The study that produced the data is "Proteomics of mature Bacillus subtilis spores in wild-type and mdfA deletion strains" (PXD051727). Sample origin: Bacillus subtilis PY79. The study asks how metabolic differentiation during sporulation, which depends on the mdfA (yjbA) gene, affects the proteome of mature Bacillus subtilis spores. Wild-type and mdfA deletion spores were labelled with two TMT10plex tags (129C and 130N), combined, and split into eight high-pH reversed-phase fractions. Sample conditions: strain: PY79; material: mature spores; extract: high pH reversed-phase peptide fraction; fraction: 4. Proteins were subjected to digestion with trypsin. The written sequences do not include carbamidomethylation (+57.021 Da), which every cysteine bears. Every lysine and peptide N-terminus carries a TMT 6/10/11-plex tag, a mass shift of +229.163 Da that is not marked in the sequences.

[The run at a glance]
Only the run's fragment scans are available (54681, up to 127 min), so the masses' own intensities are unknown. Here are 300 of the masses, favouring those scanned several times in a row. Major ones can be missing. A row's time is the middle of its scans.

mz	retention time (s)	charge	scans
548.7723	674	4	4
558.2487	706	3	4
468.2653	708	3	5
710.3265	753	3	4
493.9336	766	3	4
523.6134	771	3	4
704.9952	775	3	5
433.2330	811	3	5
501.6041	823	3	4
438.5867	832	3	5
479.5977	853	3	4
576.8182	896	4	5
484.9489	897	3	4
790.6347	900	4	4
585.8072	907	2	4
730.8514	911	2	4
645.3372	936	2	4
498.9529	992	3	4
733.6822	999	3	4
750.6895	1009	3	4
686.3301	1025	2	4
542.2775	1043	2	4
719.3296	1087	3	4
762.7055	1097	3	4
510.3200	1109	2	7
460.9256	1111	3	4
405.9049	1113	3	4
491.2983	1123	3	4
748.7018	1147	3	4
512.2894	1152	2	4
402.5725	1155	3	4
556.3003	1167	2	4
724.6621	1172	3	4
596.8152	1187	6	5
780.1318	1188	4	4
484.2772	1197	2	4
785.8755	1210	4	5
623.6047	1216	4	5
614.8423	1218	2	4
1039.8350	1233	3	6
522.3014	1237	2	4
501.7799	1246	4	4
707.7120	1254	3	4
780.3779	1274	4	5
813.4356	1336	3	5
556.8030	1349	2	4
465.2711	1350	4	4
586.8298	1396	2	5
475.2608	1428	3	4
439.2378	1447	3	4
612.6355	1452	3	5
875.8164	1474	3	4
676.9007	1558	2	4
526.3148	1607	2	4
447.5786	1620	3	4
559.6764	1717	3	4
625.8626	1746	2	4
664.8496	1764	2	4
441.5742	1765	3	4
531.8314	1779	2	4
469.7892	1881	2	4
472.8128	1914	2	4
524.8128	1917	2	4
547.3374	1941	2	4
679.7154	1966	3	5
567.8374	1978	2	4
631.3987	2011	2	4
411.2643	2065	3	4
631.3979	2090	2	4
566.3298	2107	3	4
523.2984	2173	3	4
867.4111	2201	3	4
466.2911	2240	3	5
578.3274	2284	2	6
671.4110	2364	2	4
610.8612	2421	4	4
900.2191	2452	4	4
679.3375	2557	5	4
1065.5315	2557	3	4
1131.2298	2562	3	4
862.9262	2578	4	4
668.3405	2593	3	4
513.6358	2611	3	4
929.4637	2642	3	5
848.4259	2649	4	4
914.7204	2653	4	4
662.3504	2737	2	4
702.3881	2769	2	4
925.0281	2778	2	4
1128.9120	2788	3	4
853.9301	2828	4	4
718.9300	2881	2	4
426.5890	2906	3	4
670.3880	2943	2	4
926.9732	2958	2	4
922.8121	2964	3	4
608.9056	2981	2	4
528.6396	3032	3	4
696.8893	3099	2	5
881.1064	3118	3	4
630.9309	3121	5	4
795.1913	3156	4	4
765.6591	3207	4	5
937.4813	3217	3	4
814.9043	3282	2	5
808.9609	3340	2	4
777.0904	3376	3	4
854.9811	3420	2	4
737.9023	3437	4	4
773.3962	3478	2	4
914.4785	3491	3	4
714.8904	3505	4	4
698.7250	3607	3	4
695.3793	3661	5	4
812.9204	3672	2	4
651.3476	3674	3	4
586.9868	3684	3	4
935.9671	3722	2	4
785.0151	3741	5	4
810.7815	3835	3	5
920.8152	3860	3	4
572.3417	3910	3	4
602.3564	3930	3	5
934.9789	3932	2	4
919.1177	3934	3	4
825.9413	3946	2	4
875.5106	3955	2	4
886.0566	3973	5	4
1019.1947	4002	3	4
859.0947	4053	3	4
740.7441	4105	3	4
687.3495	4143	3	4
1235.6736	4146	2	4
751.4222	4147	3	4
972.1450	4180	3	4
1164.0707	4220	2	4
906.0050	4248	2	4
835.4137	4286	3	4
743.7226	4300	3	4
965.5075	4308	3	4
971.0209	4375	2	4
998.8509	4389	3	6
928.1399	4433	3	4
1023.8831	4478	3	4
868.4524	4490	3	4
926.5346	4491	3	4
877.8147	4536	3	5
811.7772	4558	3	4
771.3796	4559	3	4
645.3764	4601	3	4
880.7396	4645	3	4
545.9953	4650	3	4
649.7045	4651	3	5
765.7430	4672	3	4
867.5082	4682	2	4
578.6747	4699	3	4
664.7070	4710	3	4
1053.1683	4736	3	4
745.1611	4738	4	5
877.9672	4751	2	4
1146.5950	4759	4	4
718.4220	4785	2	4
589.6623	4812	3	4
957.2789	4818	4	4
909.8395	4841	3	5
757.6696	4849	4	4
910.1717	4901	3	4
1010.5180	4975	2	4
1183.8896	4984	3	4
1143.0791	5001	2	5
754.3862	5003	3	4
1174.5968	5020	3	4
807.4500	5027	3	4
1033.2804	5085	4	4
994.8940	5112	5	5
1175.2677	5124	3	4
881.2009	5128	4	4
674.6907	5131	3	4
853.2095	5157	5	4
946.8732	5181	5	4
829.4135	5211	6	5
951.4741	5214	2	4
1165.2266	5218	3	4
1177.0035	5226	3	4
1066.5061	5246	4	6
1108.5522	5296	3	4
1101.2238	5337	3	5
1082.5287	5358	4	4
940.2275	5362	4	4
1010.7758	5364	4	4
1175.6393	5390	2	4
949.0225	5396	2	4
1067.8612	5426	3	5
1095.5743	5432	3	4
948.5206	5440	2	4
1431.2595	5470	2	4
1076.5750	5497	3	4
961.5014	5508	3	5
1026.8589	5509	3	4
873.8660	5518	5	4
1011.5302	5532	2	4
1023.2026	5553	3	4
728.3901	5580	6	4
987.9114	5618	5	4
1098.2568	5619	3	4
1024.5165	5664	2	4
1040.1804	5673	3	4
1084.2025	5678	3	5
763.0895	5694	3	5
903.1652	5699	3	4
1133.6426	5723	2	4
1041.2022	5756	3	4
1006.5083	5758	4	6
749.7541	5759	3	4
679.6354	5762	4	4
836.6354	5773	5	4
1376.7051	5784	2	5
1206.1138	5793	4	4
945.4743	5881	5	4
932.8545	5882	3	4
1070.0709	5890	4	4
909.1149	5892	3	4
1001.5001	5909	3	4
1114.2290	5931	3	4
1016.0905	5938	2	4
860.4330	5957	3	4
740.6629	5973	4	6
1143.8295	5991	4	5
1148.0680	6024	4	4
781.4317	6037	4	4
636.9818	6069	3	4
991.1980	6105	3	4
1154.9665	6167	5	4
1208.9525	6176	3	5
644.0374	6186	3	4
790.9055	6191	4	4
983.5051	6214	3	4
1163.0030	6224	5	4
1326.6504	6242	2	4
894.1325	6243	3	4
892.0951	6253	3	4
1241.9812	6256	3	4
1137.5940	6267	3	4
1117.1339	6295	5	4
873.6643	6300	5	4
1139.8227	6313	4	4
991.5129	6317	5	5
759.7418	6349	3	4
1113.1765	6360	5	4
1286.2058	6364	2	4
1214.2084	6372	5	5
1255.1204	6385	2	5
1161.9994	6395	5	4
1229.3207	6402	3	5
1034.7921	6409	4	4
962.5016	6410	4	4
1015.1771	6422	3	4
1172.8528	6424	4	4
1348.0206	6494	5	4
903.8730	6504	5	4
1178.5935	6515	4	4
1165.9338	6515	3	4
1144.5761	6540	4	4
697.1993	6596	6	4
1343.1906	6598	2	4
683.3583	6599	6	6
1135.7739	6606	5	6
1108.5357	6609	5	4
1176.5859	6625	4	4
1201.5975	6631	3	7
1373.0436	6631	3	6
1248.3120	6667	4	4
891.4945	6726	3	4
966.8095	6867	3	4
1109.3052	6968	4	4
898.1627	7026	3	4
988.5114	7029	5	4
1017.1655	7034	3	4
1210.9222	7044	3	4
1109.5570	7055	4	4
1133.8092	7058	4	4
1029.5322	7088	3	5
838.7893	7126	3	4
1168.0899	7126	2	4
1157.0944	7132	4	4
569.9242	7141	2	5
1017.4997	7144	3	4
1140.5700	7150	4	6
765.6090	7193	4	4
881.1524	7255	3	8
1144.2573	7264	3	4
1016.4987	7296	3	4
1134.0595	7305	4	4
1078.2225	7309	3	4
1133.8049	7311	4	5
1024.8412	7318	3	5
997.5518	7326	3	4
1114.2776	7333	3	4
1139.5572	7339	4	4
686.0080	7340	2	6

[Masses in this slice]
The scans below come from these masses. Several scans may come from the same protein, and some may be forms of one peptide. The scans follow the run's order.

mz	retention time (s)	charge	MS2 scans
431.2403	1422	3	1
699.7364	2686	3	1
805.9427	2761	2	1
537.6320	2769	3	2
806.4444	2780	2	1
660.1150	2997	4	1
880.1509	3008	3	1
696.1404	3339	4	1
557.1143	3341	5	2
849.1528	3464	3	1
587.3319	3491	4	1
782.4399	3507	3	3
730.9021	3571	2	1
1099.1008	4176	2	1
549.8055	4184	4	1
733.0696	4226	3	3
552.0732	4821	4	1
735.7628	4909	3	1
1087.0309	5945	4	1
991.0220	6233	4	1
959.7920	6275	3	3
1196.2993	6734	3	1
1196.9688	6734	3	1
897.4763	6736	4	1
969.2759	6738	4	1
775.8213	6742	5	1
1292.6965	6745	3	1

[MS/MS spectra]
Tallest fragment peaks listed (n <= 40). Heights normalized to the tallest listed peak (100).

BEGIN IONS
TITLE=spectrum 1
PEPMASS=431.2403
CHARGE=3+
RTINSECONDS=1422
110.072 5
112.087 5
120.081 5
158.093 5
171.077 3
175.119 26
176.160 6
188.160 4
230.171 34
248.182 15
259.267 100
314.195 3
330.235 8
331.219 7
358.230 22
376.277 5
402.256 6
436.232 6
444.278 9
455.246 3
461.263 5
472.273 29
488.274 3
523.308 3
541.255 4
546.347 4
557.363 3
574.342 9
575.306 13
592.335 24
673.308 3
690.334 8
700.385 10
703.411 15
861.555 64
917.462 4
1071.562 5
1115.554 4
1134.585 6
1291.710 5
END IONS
Explained peaks:
175.119  y1 +R
331.219  y2 +R
592.335  y4 +NF
358.230  b1 +Q
472.273  b2 +N
700.385  b4 +ID
158.093  y1-NH3
314.195  y2-NH3
461.263  y3-NH3
575.306  y4-NH3
690.334  y5-NH3
917.462  y7-NH3
455.246  b2-NH3
330.235  a1
444.278  a2
557.363  a3
1291.710  precursor
112.087  imm. R-NH3
120.081  imm. F
230.171  tag ion
Candidates:
#1 QNIDNFRR (99%)
Source protein: Leucine--tRNA ligase (leuS, P36430)

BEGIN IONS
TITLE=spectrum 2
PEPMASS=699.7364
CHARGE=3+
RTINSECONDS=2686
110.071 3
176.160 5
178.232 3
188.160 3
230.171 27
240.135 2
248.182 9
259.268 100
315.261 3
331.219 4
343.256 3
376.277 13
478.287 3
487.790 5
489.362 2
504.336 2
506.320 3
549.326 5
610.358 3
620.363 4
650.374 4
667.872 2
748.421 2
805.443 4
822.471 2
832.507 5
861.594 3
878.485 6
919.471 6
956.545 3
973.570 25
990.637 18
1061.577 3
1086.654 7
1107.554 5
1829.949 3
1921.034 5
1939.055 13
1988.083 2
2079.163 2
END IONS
Explained peaks:
376.277  y1 +K
504.336  y2 +Q
861.594  y3 +K
990.637  y4 +E
610.358  y6^2 +NN[Deamidated]
667.872  y7^2 +D
331.219  b1 +T
478.287  b2 +F
549.326  b3 +A
650.374  b4 +T
878.485  b6 +LD
1107.554  b8 +NN[Deamidated]
230.171  tag ion
Candidates:
#1 TFATLDNN[Deamidated]EKQK (90%)
#2 TFATLDN[Deamidated]NEKQK (10%)
Too few site-determining ions to place the modification firmly.
Source protein: Leucine--tRNA ligase (leuS, P36430)

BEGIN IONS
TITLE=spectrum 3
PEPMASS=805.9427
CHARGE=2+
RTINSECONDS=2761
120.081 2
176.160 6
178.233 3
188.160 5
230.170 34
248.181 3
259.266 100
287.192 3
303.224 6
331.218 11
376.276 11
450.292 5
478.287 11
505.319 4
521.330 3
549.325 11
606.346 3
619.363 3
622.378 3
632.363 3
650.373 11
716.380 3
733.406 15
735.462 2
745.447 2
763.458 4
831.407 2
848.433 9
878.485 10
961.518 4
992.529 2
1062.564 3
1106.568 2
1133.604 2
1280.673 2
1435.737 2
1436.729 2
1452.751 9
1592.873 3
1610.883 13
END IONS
Against scan 2, the neutral mass is about 486.32 Da lighter. Shared peaks include that scan's b1, b2, b3, b4, b6 and y1.
Explained peaks:
376.276  y1 +K
505.319  y2 +E
619.363  y3 +N
733.406  y4 +N
848.433  y5 +D
961.518  y6 +L
1062.564  y7 +T
1133.604  y8 +A
1280.673  y9 +F
331.218  b1 +T
478.287  b2 +F
549.325  b3 +A
650.373  b4 +T
763.458  b5 +L
878.485  b6 +D
992.529  b7 +N
1106.568  b8 +N
716.380  y4-NH3
831.407  y5-NH3
632.363  b4-H2O
745.447  b5-H2O
303.224  a1
450.292  a2
521.330  a3
622.378  a4
735.462  a5
1610.883  precursor
120.081  imm. F
230.170  tag ion
Candidates:
#1 TFATLDNNEK (99%)
Source protein: Leucine--tRNA ligase (leuS, P36430)

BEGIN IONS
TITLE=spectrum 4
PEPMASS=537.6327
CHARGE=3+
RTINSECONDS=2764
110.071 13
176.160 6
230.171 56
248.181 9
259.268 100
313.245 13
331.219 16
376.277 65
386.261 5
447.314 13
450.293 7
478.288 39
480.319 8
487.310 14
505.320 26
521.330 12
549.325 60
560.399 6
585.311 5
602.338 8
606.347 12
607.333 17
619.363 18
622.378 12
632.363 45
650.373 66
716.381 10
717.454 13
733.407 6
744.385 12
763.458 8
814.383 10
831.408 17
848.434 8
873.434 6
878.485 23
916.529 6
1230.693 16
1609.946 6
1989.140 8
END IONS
Same neutral mass as scan 3, at another charge and at about the same time. The peaks in common include scan 3's b4, b5, b6, y1, y2, y3, y4 and y5.
Explained peaks:
376.277  y1 +K
505.320  y2 +E
619.363  y3 +N
733.407  y4 +N
848.434  y5 +D
331.219  b1 +T
478.288  b2 +F
549.325  b3 +A
650.373  b4 +T
763.458  b5 +L
878.485  b6 +D
487.310  y2-H2O
602.338  y3-NH3
716.381  y4-NH3
831.408  y5-NH3
632.363  b4-H2O
450.293  a2
521.330  a3
622.378  a4
230.171  tag ion
Candidates:
#1 TFATLDNNEK (99%)
Source protein: Leucine--tRNA ligase (leuS, P36430)

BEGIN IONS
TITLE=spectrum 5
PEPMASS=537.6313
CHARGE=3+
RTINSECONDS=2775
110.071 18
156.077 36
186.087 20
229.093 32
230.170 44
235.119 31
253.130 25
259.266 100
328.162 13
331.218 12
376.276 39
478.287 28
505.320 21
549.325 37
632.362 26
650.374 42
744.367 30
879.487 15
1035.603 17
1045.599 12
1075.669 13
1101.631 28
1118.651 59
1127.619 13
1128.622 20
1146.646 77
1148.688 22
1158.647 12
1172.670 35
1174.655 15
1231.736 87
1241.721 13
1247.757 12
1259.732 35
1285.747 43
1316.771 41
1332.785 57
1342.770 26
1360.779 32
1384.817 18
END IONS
Same neutral mass as scan 3, in a different charge state and at about the same time. The peaks in common include that scan's b1, b2, b3, b4, y1 and y2.
Explained peaks:
376.276  y1 +K
505.320  y2 +E
331.218  b1 +T
478.287  b2 +F
549.325  b3 +A
650.374  b4 +T
632.362  b4-H2O
230.170  tag ion
Candidates:
#1 TFATLDNNEK (99%)
Source protein: Leucine--tRNA ligase (leuS, P36430)

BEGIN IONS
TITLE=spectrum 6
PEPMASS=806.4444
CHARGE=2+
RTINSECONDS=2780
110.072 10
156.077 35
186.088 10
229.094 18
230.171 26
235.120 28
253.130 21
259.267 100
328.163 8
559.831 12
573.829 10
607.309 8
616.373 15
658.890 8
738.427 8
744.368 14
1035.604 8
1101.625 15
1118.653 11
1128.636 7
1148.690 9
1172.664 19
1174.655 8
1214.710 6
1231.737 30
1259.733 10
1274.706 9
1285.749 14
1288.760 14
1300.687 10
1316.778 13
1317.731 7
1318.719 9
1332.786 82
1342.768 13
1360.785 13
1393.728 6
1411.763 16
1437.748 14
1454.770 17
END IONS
Explained peaks:
230.171  tag ion
Candidates:
#1 TFATLDNNEK picked at isotope +1 (60%)
Source protein: Leucine--tRNA ligase (leuS, P36430), if the peptide is right

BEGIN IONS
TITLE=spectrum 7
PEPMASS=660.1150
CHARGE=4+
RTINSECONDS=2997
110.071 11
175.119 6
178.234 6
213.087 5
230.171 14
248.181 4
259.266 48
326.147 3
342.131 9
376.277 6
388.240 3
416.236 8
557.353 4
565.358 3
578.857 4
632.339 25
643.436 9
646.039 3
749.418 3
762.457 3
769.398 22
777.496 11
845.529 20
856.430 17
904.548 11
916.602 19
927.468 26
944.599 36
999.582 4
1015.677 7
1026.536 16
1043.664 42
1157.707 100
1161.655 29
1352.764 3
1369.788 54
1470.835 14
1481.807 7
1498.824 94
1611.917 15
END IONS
Explained peaks:
175.119  y1 +R
632.339  y6
769.398  y7 +H
856.430  y8 +S
927.468  y9 +A
1026.536  y10 +V
845.529  b4
944.599  b5 +V
1043.664  b6 +V
1157.707  b7 +N
1369.788  b9 +PD
1498.824  b10 +E
1611.917  b11 +I
1352.764  b9-NH3
1481.807  b10-NH3
916.602  a5
1015.677  a6
1470.835  a10
213.087  int PD
342.131  int PDE
110.071  imm. H
230.171  tag ion
Candidates:
#1 SKGNVVNPDEIVASHGADTLR (99%)
Source protein: Leucine--tRNA ligase (leuS, P36430)

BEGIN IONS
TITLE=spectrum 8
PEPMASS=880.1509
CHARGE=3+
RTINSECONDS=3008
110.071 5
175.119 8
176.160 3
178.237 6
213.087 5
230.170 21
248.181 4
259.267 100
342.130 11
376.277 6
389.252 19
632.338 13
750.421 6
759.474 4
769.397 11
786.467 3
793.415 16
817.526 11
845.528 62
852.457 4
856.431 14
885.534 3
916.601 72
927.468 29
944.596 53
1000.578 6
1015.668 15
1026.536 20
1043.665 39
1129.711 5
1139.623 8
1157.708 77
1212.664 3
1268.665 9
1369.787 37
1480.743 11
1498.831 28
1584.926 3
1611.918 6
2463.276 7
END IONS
Explained peaks:
175.119  y1 +R
389.252  y3 +TL
632.338  y6 +GAD
769.397  y7 +H
856.431  y8 +S
927.468  y9 +A
1026.536  y10 +V
1139.623  y11 +I
1268.665  y12 +E
1480.743  y14 +PD
845.528  b4
944.596  b5 +V
1043.665  b6 +V
1157.708  b7 +N
1369.787  b9 +PD
1498.831  b10 +E
1611.918  b11 +I
916.601  a5
1015.668  a6
1129.711  a7
213.087  int PD
342.130  int PDE
110.071  imm. H
230.170  tag ion
Candidates:
#1 SKGNVVNPDEIVASHGADTLR picked at isotope +1 (99%)
Source protein: Leucine--tRNA ligase (leuS, P36430)

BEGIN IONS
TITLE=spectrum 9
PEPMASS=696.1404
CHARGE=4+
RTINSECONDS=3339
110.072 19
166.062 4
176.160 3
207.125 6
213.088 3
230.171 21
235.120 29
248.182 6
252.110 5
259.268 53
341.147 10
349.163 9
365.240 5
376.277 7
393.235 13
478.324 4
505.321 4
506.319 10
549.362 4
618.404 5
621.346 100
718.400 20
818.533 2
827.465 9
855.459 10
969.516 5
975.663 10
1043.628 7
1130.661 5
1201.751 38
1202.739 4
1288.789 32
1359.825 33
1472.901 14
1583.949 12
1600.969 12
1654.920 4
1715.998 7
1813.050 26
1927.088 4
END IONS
Explained peaks:
376.277  y1 +K
505.321  y2 +E
618.404  y3 +L
975.663  y4 +K
1201.751  y6 +PE
1288.789  y7 +S
1359.825  y8 +A
1472.901  y9 +L
1600.969  y10 +Q
1715.998  y11 +D
1813.050  y12 +P
1927.088  y13 +N
393.235  b1 +Y
506.319  b2 +I
621.346  b3 +D
718.400  b4 +P
855.459  b5 +H
1583.949  y10-NH3
365.240  a1
478.324  a2
827.465  a5
207.125  int PH-CO
213.088  int DP
235.120  int PH
252.110  int HN
341.147  int PDQ
349.163  int PHN
110.072  imm. H
230.171  tag ion
Candidates:
#1 YIDPHNPDQLASPEKLEK (99%)
Source protein: Leucine--tRNA ligase (leuS, P36430)

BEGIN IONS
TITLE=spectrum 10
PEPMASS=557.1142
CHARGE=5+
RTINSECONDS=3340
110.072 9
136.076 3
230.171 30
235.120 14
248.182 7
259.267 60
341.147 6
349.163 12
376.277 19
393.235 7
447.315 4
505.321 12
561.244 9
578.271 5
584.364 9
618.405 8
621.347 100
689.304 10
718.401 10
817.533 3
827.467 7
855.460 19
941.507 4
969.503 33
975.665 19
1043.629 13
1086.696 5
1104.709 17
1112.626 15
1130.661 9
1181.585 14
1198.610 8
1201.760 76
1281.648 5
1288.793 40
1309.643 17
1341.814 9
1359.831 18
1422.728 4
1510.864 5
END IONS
Same neutral mass as scan 9, in a different charge state and at about the same time. The peaks in common include that scan's b5, y1, y2, y3, y4, y6, y7 and y8.
Explained peaks:
376.277  y1 +K
505.321  y2 +E
618.405  y3 +L
975.665  y4 +K
1104.709  y5 +E
1201.760  y6 +P
1288.793  y7 +S
1359.831  y8 +A
393.235  b1 +Y
621.347  b3 +ID
718.401  b4 +P
855.460  b5 +H
969.503  b6 +N
1181.585  b8 +PD
1309.643  b9 +Q
1422.728  b10 +L
1086.696  y5-H2O
1341.814  y8-H2O
827.467  a5
941.507  a6
1281.648  a9
235.120  int PH
341.147  int PDQ
349.163  int PHN
561.244  int PHNPD
584.364  int PEK
689.304  int PHNPDQ
110.072  imm. H
136.076  imm. Y
230.171  tag ion
Candidates:
#1 YIDPHNPDQLASPEKLEK (99%)
Source protein: Leucine--tRNA ligase (leuS, P36430)

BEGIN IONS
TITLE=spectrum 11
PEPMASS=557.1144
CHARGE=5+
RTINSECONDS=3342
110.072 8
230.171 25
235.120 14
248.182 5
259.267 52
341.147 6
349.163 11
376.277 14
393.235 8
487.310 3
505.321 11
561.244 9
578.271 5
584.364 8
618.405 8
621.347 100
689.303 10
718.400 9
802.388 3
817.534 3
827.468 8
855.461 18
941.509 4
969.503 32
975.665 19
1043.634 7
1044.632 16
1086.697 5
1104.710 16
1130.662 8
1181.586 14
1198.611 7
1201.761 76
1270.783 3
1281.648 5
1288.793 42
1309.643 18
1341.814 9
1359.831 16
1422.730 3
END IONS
Same precursor as scan 10 and at about the same time. Recurring here: scan 10's y1, y2, y3, y4, y5, y6, y7 and y8.
Explained peaks:
376.277  y1 +K
505.321  y2 +E
618.405  y3 +L
975.665  y4 +K
1104.710  y5 +E
1201.761  y6 +P
1288.793  y7 +S
1359.831  y8 +A
393.235  b1 +Y
621.347  b3 +ID
718.400  b4 +P
855.461  b5 +H
969.503  b6 +N
1181.586  b8 +PD
1309.643  b9 +Q
1422.730  b10 +L
487.310  y2-H2O
1086.697  y5-H2O
1270.783  y7-H2O
1341.814  y8-H2O
827.468  a5
941.509  a6
1281.648  a9
235.120  int PH
341.147  int PDQ
349.163  int PHN
561.244  int PHNPD
584.364  int PEK
689.303  int PHNPDQ
110.072  imm. H
230.171  tag ion
Candidates:
#1 YIDPHNPDQLASPEKLEK (99%)
Source protein: Leucine--tRNA ligase (leuS, P36430)

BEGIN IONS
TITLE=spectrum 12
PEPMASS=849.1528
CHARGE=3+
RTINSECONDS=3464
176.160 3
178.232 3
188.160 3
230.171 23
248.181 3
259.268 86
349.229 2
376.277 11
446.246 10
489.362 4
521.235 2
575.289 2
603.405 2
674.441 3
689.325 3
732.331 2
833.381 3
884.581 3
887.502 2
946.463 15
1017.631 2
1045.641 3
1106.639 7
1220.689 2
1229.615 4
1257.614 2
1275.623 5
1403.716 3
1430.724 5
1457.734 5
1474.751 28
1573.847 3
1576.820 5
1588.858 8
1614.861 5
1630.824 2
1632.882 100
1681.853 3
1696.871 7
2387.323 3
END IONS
Explained peaks:
376.277  y1 +K
489.362  y2 +I
603.405  y3 +N
674.441  y4 +A
884.581  y6 +PL
446.246  b2 +TD
575.289  b3 +E
1045.641  b5 +IK
1573.847  b11
1017.631  a5
230.171  tag ion
Candidates:
#1 TDEIKPSGTGESPLANIK picked at isotope +1 (90%)
Source protein: Leucine--tRNA ligase (leuS, P36430)

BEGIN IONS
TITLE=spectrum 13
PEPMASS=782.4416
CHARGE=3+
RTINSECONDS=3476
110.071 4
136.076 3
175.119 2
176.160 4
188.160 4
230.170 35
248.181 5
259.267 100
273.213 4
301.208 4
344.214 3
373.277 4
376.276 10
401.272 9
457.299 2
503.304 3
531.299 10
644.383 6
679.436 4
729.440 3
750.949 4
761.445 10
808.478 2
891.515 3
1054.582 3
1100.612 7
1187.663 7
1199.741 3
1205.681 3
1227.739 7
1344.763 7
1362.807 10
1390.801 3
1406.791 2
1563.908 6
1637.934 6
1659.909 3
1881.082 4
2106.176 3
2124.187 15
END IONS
Explained peaks:
376.276  y1 +K
679.436  y4 +GFV
808.478  y5 +E
301.208  b1 +A
531.299  b3 +TE
644.383  b4 +L
1227.739  b7 +PKE
1390.801  b8 +Y
891.515  y6-CH4SO
1054.582  y7-CH4SO
1637.934  y10-CH4SO
1659.909  b11-CH4SO
273.213  a1
503.304  a3
1199.741  a7
1362.807  a8
136.076  imm. Y
230.170  tag ion
Candidates:
#1 ATELPKEYM[Oxidation]EGFVK (99%)
Source protein: Leucine--tRNA ligase (leuS, P36430)

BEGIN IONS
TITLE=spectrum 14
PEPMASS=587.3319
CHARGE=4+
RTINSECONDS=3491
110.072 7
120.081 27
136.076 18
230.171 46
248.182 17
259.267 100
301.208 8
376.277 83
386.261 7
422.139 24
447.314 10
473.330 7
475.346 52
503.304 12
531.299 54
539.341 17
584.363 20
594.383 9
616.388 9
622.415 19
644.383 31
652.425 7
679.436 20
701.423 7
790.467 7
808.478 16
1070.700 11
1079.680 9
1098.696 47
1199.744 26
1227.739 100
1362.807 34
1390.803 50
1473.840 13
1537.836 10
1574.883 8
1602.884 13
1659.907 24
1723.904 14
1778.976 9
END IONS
Explained peaks:
376.277  y1 +K
475.346  y2 +V
622.415  y3 +F
679.436  y4 +G
808.478  y5 +E
301.208  b1 +A
531.299  b3 +TE
644.383  b4 +L
1098.696  b6 +PK
1227.739  b7 +E
1390.803  b8 +Y
1537.836  b9 +M[Oxidation]
1723.904  b11 +EG
790.467  y5-H2O
1473.840  b9-CH4SO
1602.884  b10-CH4SO
1659.907  b11-CH4SO
503.304  a3
616.388  a4
1070.700  a6
1199.744  a7
1362.807  a8
584.363  int PKE
120.081  imm. F
136.076  imm. Y
230.171  tag ion
Candidates:
#1 ATELPKEYM[Oxidation]EGFVK picked at isotope +1 (99%)
Source protein: Leucine--tRNA ligase (leuS, P36430)

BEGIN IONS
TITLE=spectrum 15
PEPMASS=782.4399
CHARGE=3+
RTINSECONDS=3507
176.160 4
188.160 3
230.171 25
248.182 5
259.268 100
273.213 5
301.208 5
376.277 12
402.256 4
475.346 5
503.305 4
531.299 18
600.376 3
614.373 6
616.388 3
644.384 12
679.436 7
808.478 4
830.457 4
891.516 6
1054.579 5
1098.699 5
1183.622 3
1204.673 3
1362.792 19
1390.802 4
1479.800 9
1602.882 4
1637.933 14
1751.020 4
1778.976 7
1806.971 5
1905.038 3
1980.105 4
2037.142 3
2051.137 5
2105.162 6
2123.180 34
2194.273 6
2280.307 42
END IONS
Same precursor as scan 13. The peaks in common include that scan's b1, b3, b4, b8, y1, y4 and y5.
Explained peaks:
376.277  y1 +K
475.346  y2 +V
679.436  y4 +GF
808.478  y5 +E
301.208  b1 +A
402.256  b2 +T
531.299  b3 +E
644.384  b4 +L
1098.699  b6 +PK
614.373  b7^2 +E
1390.802  b8 +Y
891.516  y6-CH4SO
1054.579  y7-CH4SO
1183.622  y8-CH4SO
1637.933  y10-CH4SO
1751.020  y11-CH4SO
1602.882  b10-CH4SO
1806.971  b12-CH4SO
273.213  a1
503.305  a3
616.388  a4
230.171  tag ion
Candidates:
#1 ATELPKEYM[Oxidation]EGFVK (99%)
Source protein: Leucine--tRNA ligase (leuS, P36430)

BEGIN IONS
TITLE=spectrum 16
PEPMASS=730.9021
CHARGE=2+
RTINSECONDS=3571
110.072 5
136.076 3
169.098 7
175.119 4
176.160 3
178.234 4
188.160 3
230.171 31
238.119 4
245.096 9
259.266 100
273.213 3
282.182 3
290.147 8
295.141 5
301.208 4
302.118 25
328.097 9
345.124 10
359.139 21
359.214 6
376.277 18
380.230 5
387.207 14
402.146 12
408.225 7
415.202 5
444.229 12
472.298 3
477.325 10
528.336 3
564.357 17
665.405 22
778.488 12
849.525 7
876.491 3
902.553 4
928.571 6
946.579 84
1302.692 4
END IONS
Explained peaks:
376.277  y1 +K
359.214  b1 +E
136.076  imm. Y
230.171  tag ion
Candidates:
#1 EYMEGFVK (90%)
Source protein: Leucine--tRNA ligase (leuS, P36430)

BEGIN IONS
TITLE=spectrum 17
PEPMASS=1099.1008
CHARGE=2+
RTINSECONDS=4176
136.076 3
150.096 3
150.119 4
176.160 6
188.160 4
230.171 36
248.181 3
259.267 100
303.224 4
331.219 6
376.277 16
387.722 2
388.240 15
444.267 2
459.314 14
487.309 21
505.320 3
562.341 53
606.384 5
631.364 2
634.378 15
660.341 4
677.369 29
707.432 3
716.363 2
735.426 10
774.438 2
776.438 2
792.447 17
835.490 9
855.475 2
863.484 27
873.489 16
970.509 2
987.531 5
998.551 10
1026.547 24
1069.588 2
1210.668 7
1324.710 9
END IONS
Explained peaks:
376.277  y1 +K
505.320  y2 +E
562.341  y3 +G
677.369  y4 +N[Deamidated]
776.438  y5 +V
873.489  y6 +P
987.531  y7 +N
331.219  b1 +T
388.240  b2 +G
487.309  b3 +V
634.378  b4 +F
735.426  b5 +T
792.447  b6 +G
863.484  b7 +A
1026.547  b8 +Y
1210.668  b10 +AI
1324.710  b11 +N
660.341  y4-NH3
855.475  y6-H2O
970.509  y7-NH3
774.438  b6-H2O
303.224  a1
459.314  a3
606.384  a4
707.432  a5
835.490  a7
998.551  a8
136.076  imm. Y
230.171  tag ion
Candidates:
#1 TGVFTGAYAINPVN[Deamidated]GEK (99%)
Source protein: Leucine--tRNA ligase (leuS, P36430)

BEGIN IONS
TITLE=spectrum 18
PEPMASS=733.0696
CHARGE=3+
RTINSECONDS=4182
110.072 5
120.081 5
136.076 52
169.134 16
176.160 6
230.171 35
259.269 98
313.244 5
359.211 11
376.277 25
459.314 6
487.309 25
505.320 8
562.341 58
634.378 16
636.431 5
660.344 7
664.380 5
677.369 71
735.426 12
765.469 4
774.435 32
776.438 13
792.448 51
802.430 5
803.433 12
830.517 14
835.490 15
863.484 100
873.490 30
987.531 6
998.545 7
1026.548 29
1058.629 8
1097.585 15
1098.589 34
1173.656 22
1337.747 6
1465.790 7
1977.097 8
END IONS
Same neutral mass as scan 17, in a different charge state and at about the same time. Shared peaks include that scan's b8, y1, y2, y3, y4, y5, y6 and y7.
Explained peaks:
376.277  y1 +K
505.320  y2 +E
562.341  y3 +G
677.369  y4 +N[Deamidated]
776.438  y5 +V
873.490  y6 +P
987.531  y7 +N
487.309  b3 +TGV
634.378  b4 +F
735.426  b5 +T
792.448  b6 +G
863.484  b7 +A
1026.548  b8 +Y
1097.585  b9 +A
660.344  y4-NH3
774.435  b6-H2O
459.314  a3
835.490  a7
120.081  imm. F
136.076  imm. Y
230.171  tag ion
Candidates:
#1 TGVFTGAYAINPVN[Deamidated]GEK (99%)
Source protein: Leucine--tRNA ligase (leuS, P36430)

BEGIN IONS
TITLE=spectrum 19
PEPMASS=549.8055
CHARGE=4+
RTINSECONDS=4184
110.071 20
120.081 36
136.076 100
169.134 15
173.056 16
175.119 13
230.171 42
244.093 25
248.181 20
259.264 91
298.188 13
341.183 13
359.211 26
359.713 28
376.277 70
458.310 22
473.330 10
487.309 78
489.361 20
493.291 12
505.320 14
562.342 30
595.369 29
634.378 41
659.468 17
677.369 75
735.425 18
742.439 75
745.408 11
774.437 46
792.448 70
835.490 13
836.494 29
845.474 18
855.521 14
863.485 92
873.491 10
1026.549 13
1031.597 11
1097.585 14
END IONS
Against scan 18, this peptide measures about 0.99 Da lighter. Shared peaks include that scan's b5, b6, b7, b8, b9, y1, y2 and y3.
Explained peaks:
376.277  y1 +K
505.320  y2 +E
562.342  y3 +G
487.309  b3 +TGV
634.378  b4 +F
735.425  b5 +T
792.448  b6 +G
863.485  b7 +A
1026.549  b8 +Y
1097.585  b9 +A
774.437  b6-H2O
845.474  b7-H2O
835.490  a7
120.081  imm. F
136.076  imm. Y
230.171  tag ion
Candidates:
#1 TGVFTGAYAINPVNGEK (99%)
Source protein: Leucine--tRNA ligase (leuS, P36430)

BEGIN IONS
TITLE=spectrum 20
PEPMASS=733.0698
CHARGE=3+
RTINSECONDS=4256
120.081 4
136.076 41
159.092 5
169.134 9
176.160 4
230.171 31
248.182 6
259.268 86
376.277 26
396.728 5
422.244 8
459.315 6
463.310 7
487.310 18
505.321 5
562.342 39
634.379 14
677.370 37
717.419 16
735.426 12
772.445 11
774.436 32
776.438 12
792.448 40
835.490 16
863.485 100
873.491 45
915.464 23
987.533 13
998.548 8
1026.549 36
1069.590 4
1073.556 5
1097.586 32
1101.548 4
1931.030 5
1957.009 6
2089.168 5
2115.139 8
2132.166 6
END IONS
Same neutral mass as scan 17, at another charge. The peaks in common include scan 17's b8, y1, y2, y3, y4, y5, y6 and y7.
Explained peaks:
376.277  y1 +K
505.321  y2 +E
562.342  y3 +G
677.370  y4 +N[Deamidated]
776.438  y5 +V
873.491  y6 +P
987.533  y7 +N
487.310  b3 +TGV
634.379  b4 +F
735.426  b5 +T
792.448  b6 +G
863.485  b7 +A
1026.549  b8 +Y
1097.586  b9 +A
717.419  b5-H2O
774.436  b6-H2O
459.315  a3
835.490  a7
998.548  a8
1069.590  a9
120.081  imm. F
136.076  imm. Y
230.171  tag ion
Candidates:
#1 TGVFTGAYAINPVN[Deamidated]GEK (99%)
Source protein: Leucine--tRNA ligase (leuS, P36430)

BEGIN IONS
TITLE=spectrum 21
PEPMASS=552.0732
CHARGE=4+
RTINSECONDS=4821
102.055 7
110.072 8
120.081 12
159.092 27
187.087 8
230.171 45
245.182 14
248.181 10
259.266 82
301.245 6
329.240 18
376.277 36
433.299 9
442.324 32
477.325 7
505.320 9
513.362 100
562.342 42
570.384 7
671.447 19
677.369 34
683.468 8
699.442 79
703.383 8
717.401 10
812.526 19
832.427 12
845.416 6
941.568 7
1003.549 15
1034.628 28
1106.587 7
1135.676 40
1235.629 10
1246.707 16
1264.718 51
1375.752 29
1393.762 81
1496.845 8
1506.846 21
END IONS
Explained peaks:
376.277  y1 +K
505.320  y2 +E
562.342  y3 +G
677.369  y4 +N[Deamidated]
1034.628  y5 +K
1135.676  y6 +T
1264.718  y7 +E
1393.762  y8 +E
1506.846  y9 +L
329.240  b1 +V
442.324  b2 +I
513.362  b3 +A
699.442  b4 +W
812.526  b5 +L
941.568  b6 +E
1246.707  y7-H2O
1375.752  y8-H2O
301.245  a1
671.447  a4
703.383  int ETKN[Deamidated]
717.401  int EETK
102.055  imm. E
159.092  imm. W
230.171  tag ion
Candidates:
#1 VIAWLEETKN[Deamidated]GEK (99%)
Source protein: Leucine--tRNA ligase (leuS, P36430)

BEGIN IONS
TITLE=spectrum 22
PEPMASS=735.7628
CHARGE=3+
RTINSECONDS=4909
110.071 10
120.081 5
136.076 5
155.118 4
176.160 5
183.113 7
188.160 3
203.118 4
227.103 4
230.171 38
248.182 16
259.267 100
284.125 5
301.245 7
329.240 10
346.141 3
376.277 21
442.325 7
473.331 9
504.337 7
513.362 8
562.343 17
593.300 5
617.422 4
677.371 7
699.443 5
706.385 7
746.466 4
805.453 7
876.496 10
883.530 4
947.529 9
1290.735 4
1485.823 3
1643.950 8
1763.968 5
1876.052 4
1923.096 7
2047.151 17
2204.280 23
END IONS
The same neutral mass as scan 21, in a different charge state. Recurring here: that scan's b1, b2, b3, b4, y1, y3 and y4.
Explained peaks:
376.277  y1 +K
562.343  y3 +GE
677.371  y4 +N[Deamidated]
1763.968  y11
329.240  b1 +V
442.325  b2 +I
513.362  b3 +A
699.443  b4 +W
1643.950  b10
301.245  a1
230.171  tag ion
Candidates:
#1 VIAWLEETKN[Deamidated]GEK (99%)
Source protein: Leucine--tRNA ligase (leuS, P36430)

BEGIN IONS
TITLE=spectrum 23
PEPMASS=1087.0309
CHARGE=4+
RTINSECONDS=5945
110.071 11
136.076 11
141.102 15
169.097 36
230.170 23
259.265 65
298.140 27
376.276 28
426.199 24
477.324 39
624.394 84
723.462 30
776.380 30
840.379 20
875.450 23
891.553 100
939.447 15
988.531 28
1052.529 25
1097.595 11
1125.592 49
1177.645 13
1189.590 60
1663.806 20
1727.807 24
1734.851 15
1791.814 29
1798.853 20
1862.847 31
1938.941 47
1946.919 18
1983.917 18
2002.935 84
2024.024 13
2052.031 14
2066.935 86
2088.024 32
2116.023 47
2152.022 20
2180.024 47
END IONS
Explained peaks:
376.276  y1 +K
477.324  y2 +T
624.394  y3 +F
723.462  y4 +V
891.553  y6 +PA
1177.645  y9 +GND
840.379  b5
939.447  b6 +V
1052.529  b7 +L
1189.590  b8 +H
1791.814  b13
1862.847  b14 +A
2066.935  b16 +FG
2180.024  b17 +L
2052.031  y17-NH3
776.380  b5-CH4SO
875.450  b6-CH4SO
988.531  b7-CH4SO
1125.592  b8-CH4SO
1727.807  b13-CH4SO
1798.853  b14-CH4SO
2002.935  b16-CH4SO
2116.023  b17-CH4SO
2152.022  a17
141.102  int PA-CO
169.097  int PA
298.140  int PAE
426.199  int PAEQ
110.071  imm. H
136.076  imm. Y
230.170  tag ion
Candidates:
#1 M[Oxidation]QGYDVLHPM[Oxidation]GWDAFGLPAEQYALDTGNDPAVFTK (90%)
Source protein: Leucine--tRNA ligase (leuS, P36430)

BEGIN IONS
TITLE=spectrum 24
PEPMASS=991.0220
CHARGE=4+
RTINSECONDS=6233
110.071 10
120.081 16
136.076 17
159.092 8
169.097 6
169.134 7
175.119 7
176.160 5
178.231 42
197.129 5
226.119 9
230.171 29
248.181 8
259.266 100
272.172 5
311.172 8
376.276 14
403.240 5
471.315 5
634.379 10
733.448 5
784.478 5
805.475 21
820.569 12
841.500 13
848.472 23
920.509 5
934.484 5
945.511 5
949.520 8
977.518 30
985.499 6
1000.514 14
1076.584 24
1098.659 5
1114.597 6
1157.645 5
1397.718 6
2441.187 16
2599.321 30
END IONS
Explained peaks:
175.119  y1 +R
805.475  y5
403.240  y5^2
920.509  y6 +D
945.511  y15^2
1114.597  y19^2
471.315  b3 +GLA
634.379  b4 +Y
733.448  b5 +V
848.472  b6 +D
977.518  b7 +E
1076.584  b8 +V
949.520  a7
311.172  int PVN
136.076  imm. Y
159.092  imm. W
230.171  tag ion
Candidates:
#1 GLAYVDEVPVNWCPALGTVLAN[Deamidated]EEVIDGKSER picked at isotope +1 (60%)
#2 GLAYVDEVPVNWCPALGTVLANEEVIDGKSER picked at isotope +2 (25%)
A deamidated peptide is hard to tell from a heavier isotope of the unmodified one.
Source protein: Leucine--tRNA ligase (leuS, P36430)

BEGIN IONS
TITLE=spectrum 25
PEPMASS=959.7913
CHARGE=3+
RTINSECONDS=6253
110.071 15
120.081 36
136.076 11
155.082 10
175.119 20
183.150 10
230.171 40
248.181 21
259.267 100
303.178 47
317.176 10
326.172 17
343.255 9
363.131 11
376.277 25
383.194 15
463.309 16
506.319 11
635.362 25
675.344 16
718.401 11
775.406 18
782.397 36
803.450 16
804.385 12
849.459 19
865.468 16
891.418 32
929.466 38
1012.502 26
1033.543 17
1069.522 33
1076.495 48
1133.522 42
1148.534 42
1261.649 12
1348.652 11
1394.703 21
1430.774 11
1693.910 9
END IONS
Explained peaks:
175.119  y1 +R
303.178  y3 +GA
675.344  y7
804.385  y8 +E
891.418  y9 +S
1148.534  y11 +AW
1348.652  y13 +SI
343.255  b1 +L
506.319  b2 +Y
635.362  b3 +E
782.397  b4 +M[Oxidation]
929.466  b5 +F
1076.495  b6 +M[Oxidation]
1133.522  b7 +G
718.401  b4-CH4SO
865.468  b5-CH4SO
1012.502  b6-CH4SO
1069.522  b7-CH4SO
155.082  int GP
326.172  int PLD
383.194  int GPLD
120.081  imm. F
136.076  imm. Y
230.171  tag ion
Candidates:
#1 LYEM[Oxidation]FM[Oxidation]GPLDASIAWSESGLDGAR (99%)
Source protein: Leucine--tRNA ligase (leuS, P36430)

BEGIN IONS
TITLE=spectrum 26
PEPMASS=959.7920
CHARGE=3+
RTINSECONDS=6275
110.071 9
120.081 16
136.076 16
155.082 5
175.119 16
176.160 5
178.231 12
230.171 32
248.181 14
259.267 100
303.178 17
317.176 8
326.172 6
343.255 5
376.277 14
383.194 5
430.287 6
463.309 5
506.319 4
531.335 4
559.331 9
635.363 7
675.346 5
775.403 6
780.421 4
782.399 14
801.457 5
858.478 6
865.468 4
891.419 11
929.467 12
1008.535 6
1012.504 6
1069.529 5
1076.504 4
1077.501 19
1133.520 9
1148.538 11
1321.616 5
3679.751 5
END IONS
Same precursor as scan 25 and at about the same time. The peaks in common include scan 25's b5, b6, b7, y1, y3, y7, y9 and y11.
Explained peaks:
175.119  y1 +R
303.178  y3 +GA
675.346  y7
891.419  y9 +SE
1077.501  y10 +W
1148.538  y11 +A
343.255  b1 +L
506.319  b2 +Y
635.363  b3 +E
782.399  b4 +M[Oxidation]
929.467  b5 +F
1076.504  b6 +M[Oxidation]
1133.520  b7 +G
865.468  b5-CH4SO
1012.504  b6-CH4SO
1069.529  b7-CH4SO
326.172  int PLD
383.194  int GPLD
120.081  imm. F
136.076  imm. Y
230.171  tag ion
Candidates:
#1 LYEM[Oxidation]FM[Oxidation]GPLDASIAWSESGLDGAR (99%)
Source protein: Leucine--tRNA ligase (leuS, P36430)

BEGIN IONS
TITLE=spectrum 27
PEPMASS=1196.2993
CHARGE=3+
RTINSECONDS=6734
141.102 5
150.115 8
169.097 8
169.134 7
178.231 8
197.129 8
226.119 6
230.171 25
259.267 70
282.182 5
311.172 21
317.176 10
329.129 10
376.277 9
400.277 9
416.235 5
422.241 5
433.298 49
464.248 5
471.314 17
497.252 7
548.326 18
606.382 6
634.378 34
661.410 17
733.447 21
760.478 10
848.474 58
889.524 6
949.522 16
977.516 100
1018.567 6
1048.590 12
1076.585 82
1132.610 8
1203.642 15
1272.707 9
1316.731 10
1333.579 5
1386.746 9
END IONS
Explained peaks:
376.277  y1 +K
433.298  y2 +G
548.326  y3 +D
661.410  y4 +I
760.478  y5 +V
889.524  y6 +E
1018.567  y7 +E
1132.610  y8 +N
1203.642  y9 +A
1316.731  y10 +L
400.277  b2 +GL
471.314  b3 +A
634.378  b4 +Y
733.447  b5 +V
848.474  b6 +D
977.516  b7 +E
1076.585  b8 +V
1272.707  b10 +PV
1386.746  b11 +N
606.382  a4
949.522  a7
1048.590  a8
141.102  int PA-CO
169.097  int PA
169.134  int VP-CO
197.129  int VP
282.182  int PAL
311.172  int PVN
329.129  int CPA
497.252  int PVNW
230.171  tag ion
Candidates:
#1 GLAYVDEVPVNWCPALGTVLANEEVIDGK (99%)
Source protein: Leucine--tRNA ligase (leuS, P36430)

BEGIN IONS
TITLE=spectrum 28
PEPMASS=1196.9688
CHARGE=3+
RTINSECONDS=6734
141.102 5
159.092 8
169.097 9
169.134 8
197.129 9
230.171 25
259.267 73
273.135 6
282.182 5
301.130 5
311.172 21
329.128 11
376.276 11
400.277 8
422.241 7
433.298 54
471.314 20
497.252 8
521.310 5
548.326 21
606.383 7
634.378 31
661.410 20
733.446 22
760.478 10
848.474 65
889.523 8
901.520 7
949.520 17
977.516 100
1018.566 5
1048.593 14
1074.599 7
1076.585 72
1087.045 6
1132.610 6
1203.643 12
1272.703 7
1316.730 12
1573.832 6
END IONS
Explained peaks:
376.276  y1 +K
433.298  y2 +G
548.326  y3 +D
661.410  y4 +I
760.478  y5 +V
889.523  y6 +E
1018.566  y7 +E
1132.610  y8 +N
1203.643  y9 +A
1316.730  y10 +L
400.277  b2 +GL
471.314  b3 +A
634.378  b4 +Y
733.446  b5 +V
848.474  b6 +D
977.516  b7 +E
1076.585  b8 +V
1272.703  b10 +PV
606.383  a4
949.520  a7
1048.593  a8
141.102  int PA-CO
169.097  int PA
169.134  int VP-CO
197.129  int VP
273.135  int NW-CO
282.182  int PAL
301.130  int NW
311.172  int PVN
329.128  int CPA
497.252  int PVNW
159.092  imm. W
230.171  tag ion
Candidates:
#1 GLAYVDEVPVNWCPALGTVLANEEVIDGK picked at isotope +2 (50%)
#2 GLAYVDEVPVN[Deamidated]WCPALGTVLANEEVIDGK picked at isotope +1 (50%)
A deamidated peptide is hard to tell from a heavier isotope of the unmodified one.
Source protein: Leucine--tRNA ligase (leuS, P36430)

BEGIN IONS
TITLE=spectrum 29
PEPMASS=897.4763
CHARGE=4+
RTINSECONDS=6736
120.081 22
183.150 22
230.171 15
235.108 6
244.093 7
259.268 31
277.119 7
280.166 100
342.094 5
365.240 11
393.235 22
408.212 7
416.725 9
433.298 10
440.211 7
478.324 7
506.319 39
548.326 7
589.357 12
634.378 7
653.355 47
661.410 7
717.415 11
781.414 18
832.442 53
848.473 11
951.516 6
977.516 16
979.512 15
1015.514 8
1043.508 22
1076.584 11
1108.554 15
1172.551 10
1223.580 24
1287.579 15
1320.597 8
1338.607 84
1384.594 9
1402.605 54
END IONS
Same neutral mass as scan 27, at another charge and at about the same time. Shared peaks include scan 27's b4, b6, b7, b8, y2, y3 and y4.
Explained peaks:
433.298  y2 +GK
548.326  y3 +D
661.410  y4 +I
634.378  b4
848.473  b6 +VD
977.516  b7 +E
1076.584  b8 +V
230.171  tag ion
Candidates:
#1 GLAYVDEVPVNWCPALGTVLANEEVIDGK (90%)
Source protein: Leucine--tRNA ligase (leuS, P36430)

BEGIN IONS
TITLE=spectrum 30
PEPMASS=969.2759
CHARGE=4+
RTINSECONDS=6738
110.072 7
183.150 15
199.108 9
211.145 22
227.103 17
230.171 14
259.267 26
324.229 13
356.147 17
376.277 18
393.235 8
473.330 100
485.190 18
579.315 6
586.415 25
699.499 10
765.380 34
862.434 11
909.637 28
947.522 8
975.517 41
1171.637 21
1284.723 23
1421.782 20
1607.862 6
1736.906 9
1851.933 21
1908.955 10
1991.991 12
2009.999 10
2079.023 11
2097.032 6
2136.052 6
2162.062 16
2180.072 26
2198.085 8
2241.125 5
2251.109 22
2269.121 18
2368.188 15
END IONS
Explained peaks:
376.277  y1 +K
473.330  y2 +P
586.415  y3 +L
699.499  y4 +I
909.637  y6 +PL
393.235  b1 +Y
579.315  b2 +W
765.380  b4 +GE
862.434  b5 +P
975.517  b6 +I
1171.637  b8 +PV
1284.723  b9 +I
1421.782  b10 +H
1607.862  b11 +W
1736.906  b12 +E
1851.933  b13 +D
1908.955  b14 +G
2009.999  b15 +T
2097.032  b16 +S
2198.085  b17 +T
2269.121  b18 +A
2368.188  b19 +V
1991.991  b15-H2O
2079.023  b16-H2O
2180.072  b17-H2O
2251.109  b18-H2O
947.522  a6
2241.125  a18
183.150  int PI-CO
199.108  int EP-CO
211.145  int PI
227.103  int EP
324.229  int LPL
356.147  int PEE
485.190  int PEEE
110.072  imm. H
230.171  tag ion
Candidates:
#1 YWGEPIPVIHWEDGTSTAVPEEELPLILPK (99%)
Source protein: Leucine--tRNA ligase (leuS, P36430)

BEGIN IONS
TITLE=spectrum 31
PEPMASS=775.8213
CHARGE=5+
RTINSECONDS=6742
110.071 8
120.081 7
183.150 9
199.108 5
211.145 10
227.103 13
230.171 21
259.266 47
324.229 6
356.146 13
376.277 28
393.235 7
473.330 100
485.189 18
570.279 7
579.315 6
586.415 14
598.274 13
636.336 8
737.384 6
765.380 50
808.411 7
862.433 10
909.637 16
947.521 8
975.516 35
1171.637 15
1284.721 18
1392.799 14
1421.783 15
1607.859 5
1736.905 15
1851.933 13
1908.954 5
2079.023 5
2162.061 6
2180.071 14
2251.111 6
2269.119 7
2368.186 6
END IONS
Explained peaks:
376.277  y1 +K
473.330  y2 +P
586.415  y3 +L
909.637  y6 +PLI
393.235  b1 +Y
579.315  b2 +W
636.336  b3 +G
765.380  b4 +E
862.433  b5 +P
975.516  b6 +I
1171.637  b8 +PV
1284.721  b9 +I
1421.783  b10 +H
1607.859  b11 +W
1736.905  b12 +E
1851.933  b13 +D
1908.954  b14 +G
2269.119  b18
2368.186  b19 +V
2079.023  b16-H2O
2180.071  b17-H2O
2251.111  b18-H2O
737.384  a4
947.521  a6
183.150  int PI-CO
199.108  int EP-CO
211.145  int PI
227.103  int EP
324.229  int LPL
356.146  int PEE
485.189  int PEEE
598.274  int PEEEL
110.071  imm. H
230.171  tag ion
Candidates:
#1 YWGEPIPVIHWEDGTSTAVPEEELPLILPK picked at isotope +1 (99%)
Source protein: Leucine--tRNA ligase (leuS, P36430)

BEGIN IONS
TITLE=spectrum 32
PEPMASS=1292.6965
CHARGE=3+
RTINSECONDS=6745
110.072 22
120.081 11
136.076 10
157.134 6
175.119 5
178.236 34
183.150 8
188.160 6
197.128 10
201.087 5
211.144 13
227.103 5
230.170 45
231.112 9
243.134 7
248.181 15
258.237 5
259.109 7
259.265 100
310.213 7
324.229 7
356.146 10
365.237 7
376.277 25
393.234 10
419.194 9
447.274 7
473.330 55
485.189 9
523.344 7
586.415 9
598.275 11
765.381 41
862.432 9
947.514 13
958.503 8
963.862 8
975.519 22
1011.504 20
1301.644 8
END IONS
Explained peaks:
376.277  y1 +K
473.330  y2 +P
586.415  y3 +L
393.234  b1 +Y
765.381  b4 +WGE
862.432  b5 +P
975.519  b6 +I
365.237  a1
310.213  int IPV
324.229  int LPL
356.146  int PEE
447.274  int PVIH
485.189  int PEEE
598.275  int PEEEL
110.072  imm. H
136.076  imm. Y
230.170  tag ion
Candidates:
#1 YWGEPIPVIHWEDGTSTAVPEEELPLILPK picked at isotope +2 (60%)
Source protein: Leucine--tRNA ligase (leuS, P36430), if the peptide is right

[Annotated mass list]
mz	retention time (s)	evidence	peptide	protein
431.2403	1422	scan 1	QNIDNFRR	leuS
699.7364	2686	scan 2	TFATLDNN[Deamidated]EKQK (site uncertain)	leuS
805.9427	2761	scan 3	TFATLDNNEK	leuS
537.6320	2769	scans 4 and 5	TFATLDNNEK	leuS
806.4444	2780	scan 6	TFATLDNNEK picked at isotope +1 (uncertain)	leuS, if the peptide is right
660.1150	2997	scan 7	SKGNVVNPDEIVASHGADTLR	leuS
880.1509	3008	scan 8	SKGNVVNPDEIVASHGADTLR picked at isotope +1	leuS
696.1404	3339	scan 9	YIDPHNPDQLASPEKLEK	leuS
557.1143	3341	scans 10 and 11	YIDPHNPDQLASPEKLEK	leuS
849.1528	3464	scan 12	TDEIKPSGTGESPLANIK picked at isotope +1	leuS
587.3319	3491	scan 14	ATELPKEYM[Oxidation]EGFVK picked at isotope +1	leuS
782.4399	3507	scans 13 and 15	ATELPKEYM[Oxidation]EGFVK	leuS
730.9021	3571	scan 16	EYMEGFVK	leuS
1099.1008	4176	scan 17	TGVFTGAYAINPVN[Deamidated]GEK	leuS
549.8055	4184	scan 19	TGVFTGAYAINPVNGEK	leuS
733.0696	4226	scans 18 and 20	TGVFTGAYAINPVN[Deamidated]GEK	leuS
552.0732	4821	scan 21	VIAWLEETKN[Deamidated]GEK	leuS
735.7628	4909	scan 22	VIAWLEETKN[Deamidated]GEK	leuS
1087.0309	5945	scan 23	M[Oxidation]QGYDVLHPM[Oxidation]GWDAFGLPAEQYALDTGNDPAVFTK	leuS
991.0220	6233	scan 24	GLAYVDEVPVNWCPALGTVLAN[Deamidated]EEVIDGKSER picked at isotope +1 (uncertain)	leuS
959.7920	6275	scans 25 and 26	LYEM[Oxidation]FM[Oxidation]GPLDASIAWSESGLDGAR	leuS
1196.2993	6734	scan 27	GLAYVDEVPVNWCPALGTVLANEEVIDGK	leuS
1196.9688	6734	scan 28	GLAYVDEVPVNWCPALGTVLANEEVIDGK picked at isotope +2 (uncertain)	leuS
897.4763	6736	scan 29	GLAYVDEVPVNWCPALGTVLANEEVIDGK	leuS
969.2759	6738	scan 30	YWGEPIPVIHWEDGTSTAVPEEELPLILPK	leuS
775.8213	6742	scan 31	YWGEPIPVIHWEDGTSTAVPEEELPLILPK picked at isotope +1	leuS
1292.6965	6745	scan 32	YWGEPIPVIHWEDGTSTAVPEEELPLILPK picked at isotope +2 (uncertain)	leuS, if the peptide is right

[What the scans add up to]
- Scans 1, 2, 3, 4, 5, 7, 8, 9, 10, 11, 12, 13, 14, 15, 16, 17, 18, 19, 20, 21, 22, 23, 24, 25, 26, 27, 28, 29, 30 and 31: 15 peptides of Leucine--tRNA ligase (leuS, P36430). These scans cover residues 21-32, 67-109, 146-177, 301-317, 394-406, 422-469, 503-520, 580-624 and 690-703 of its 804 residues. Scans 6 and 32 may belong here too.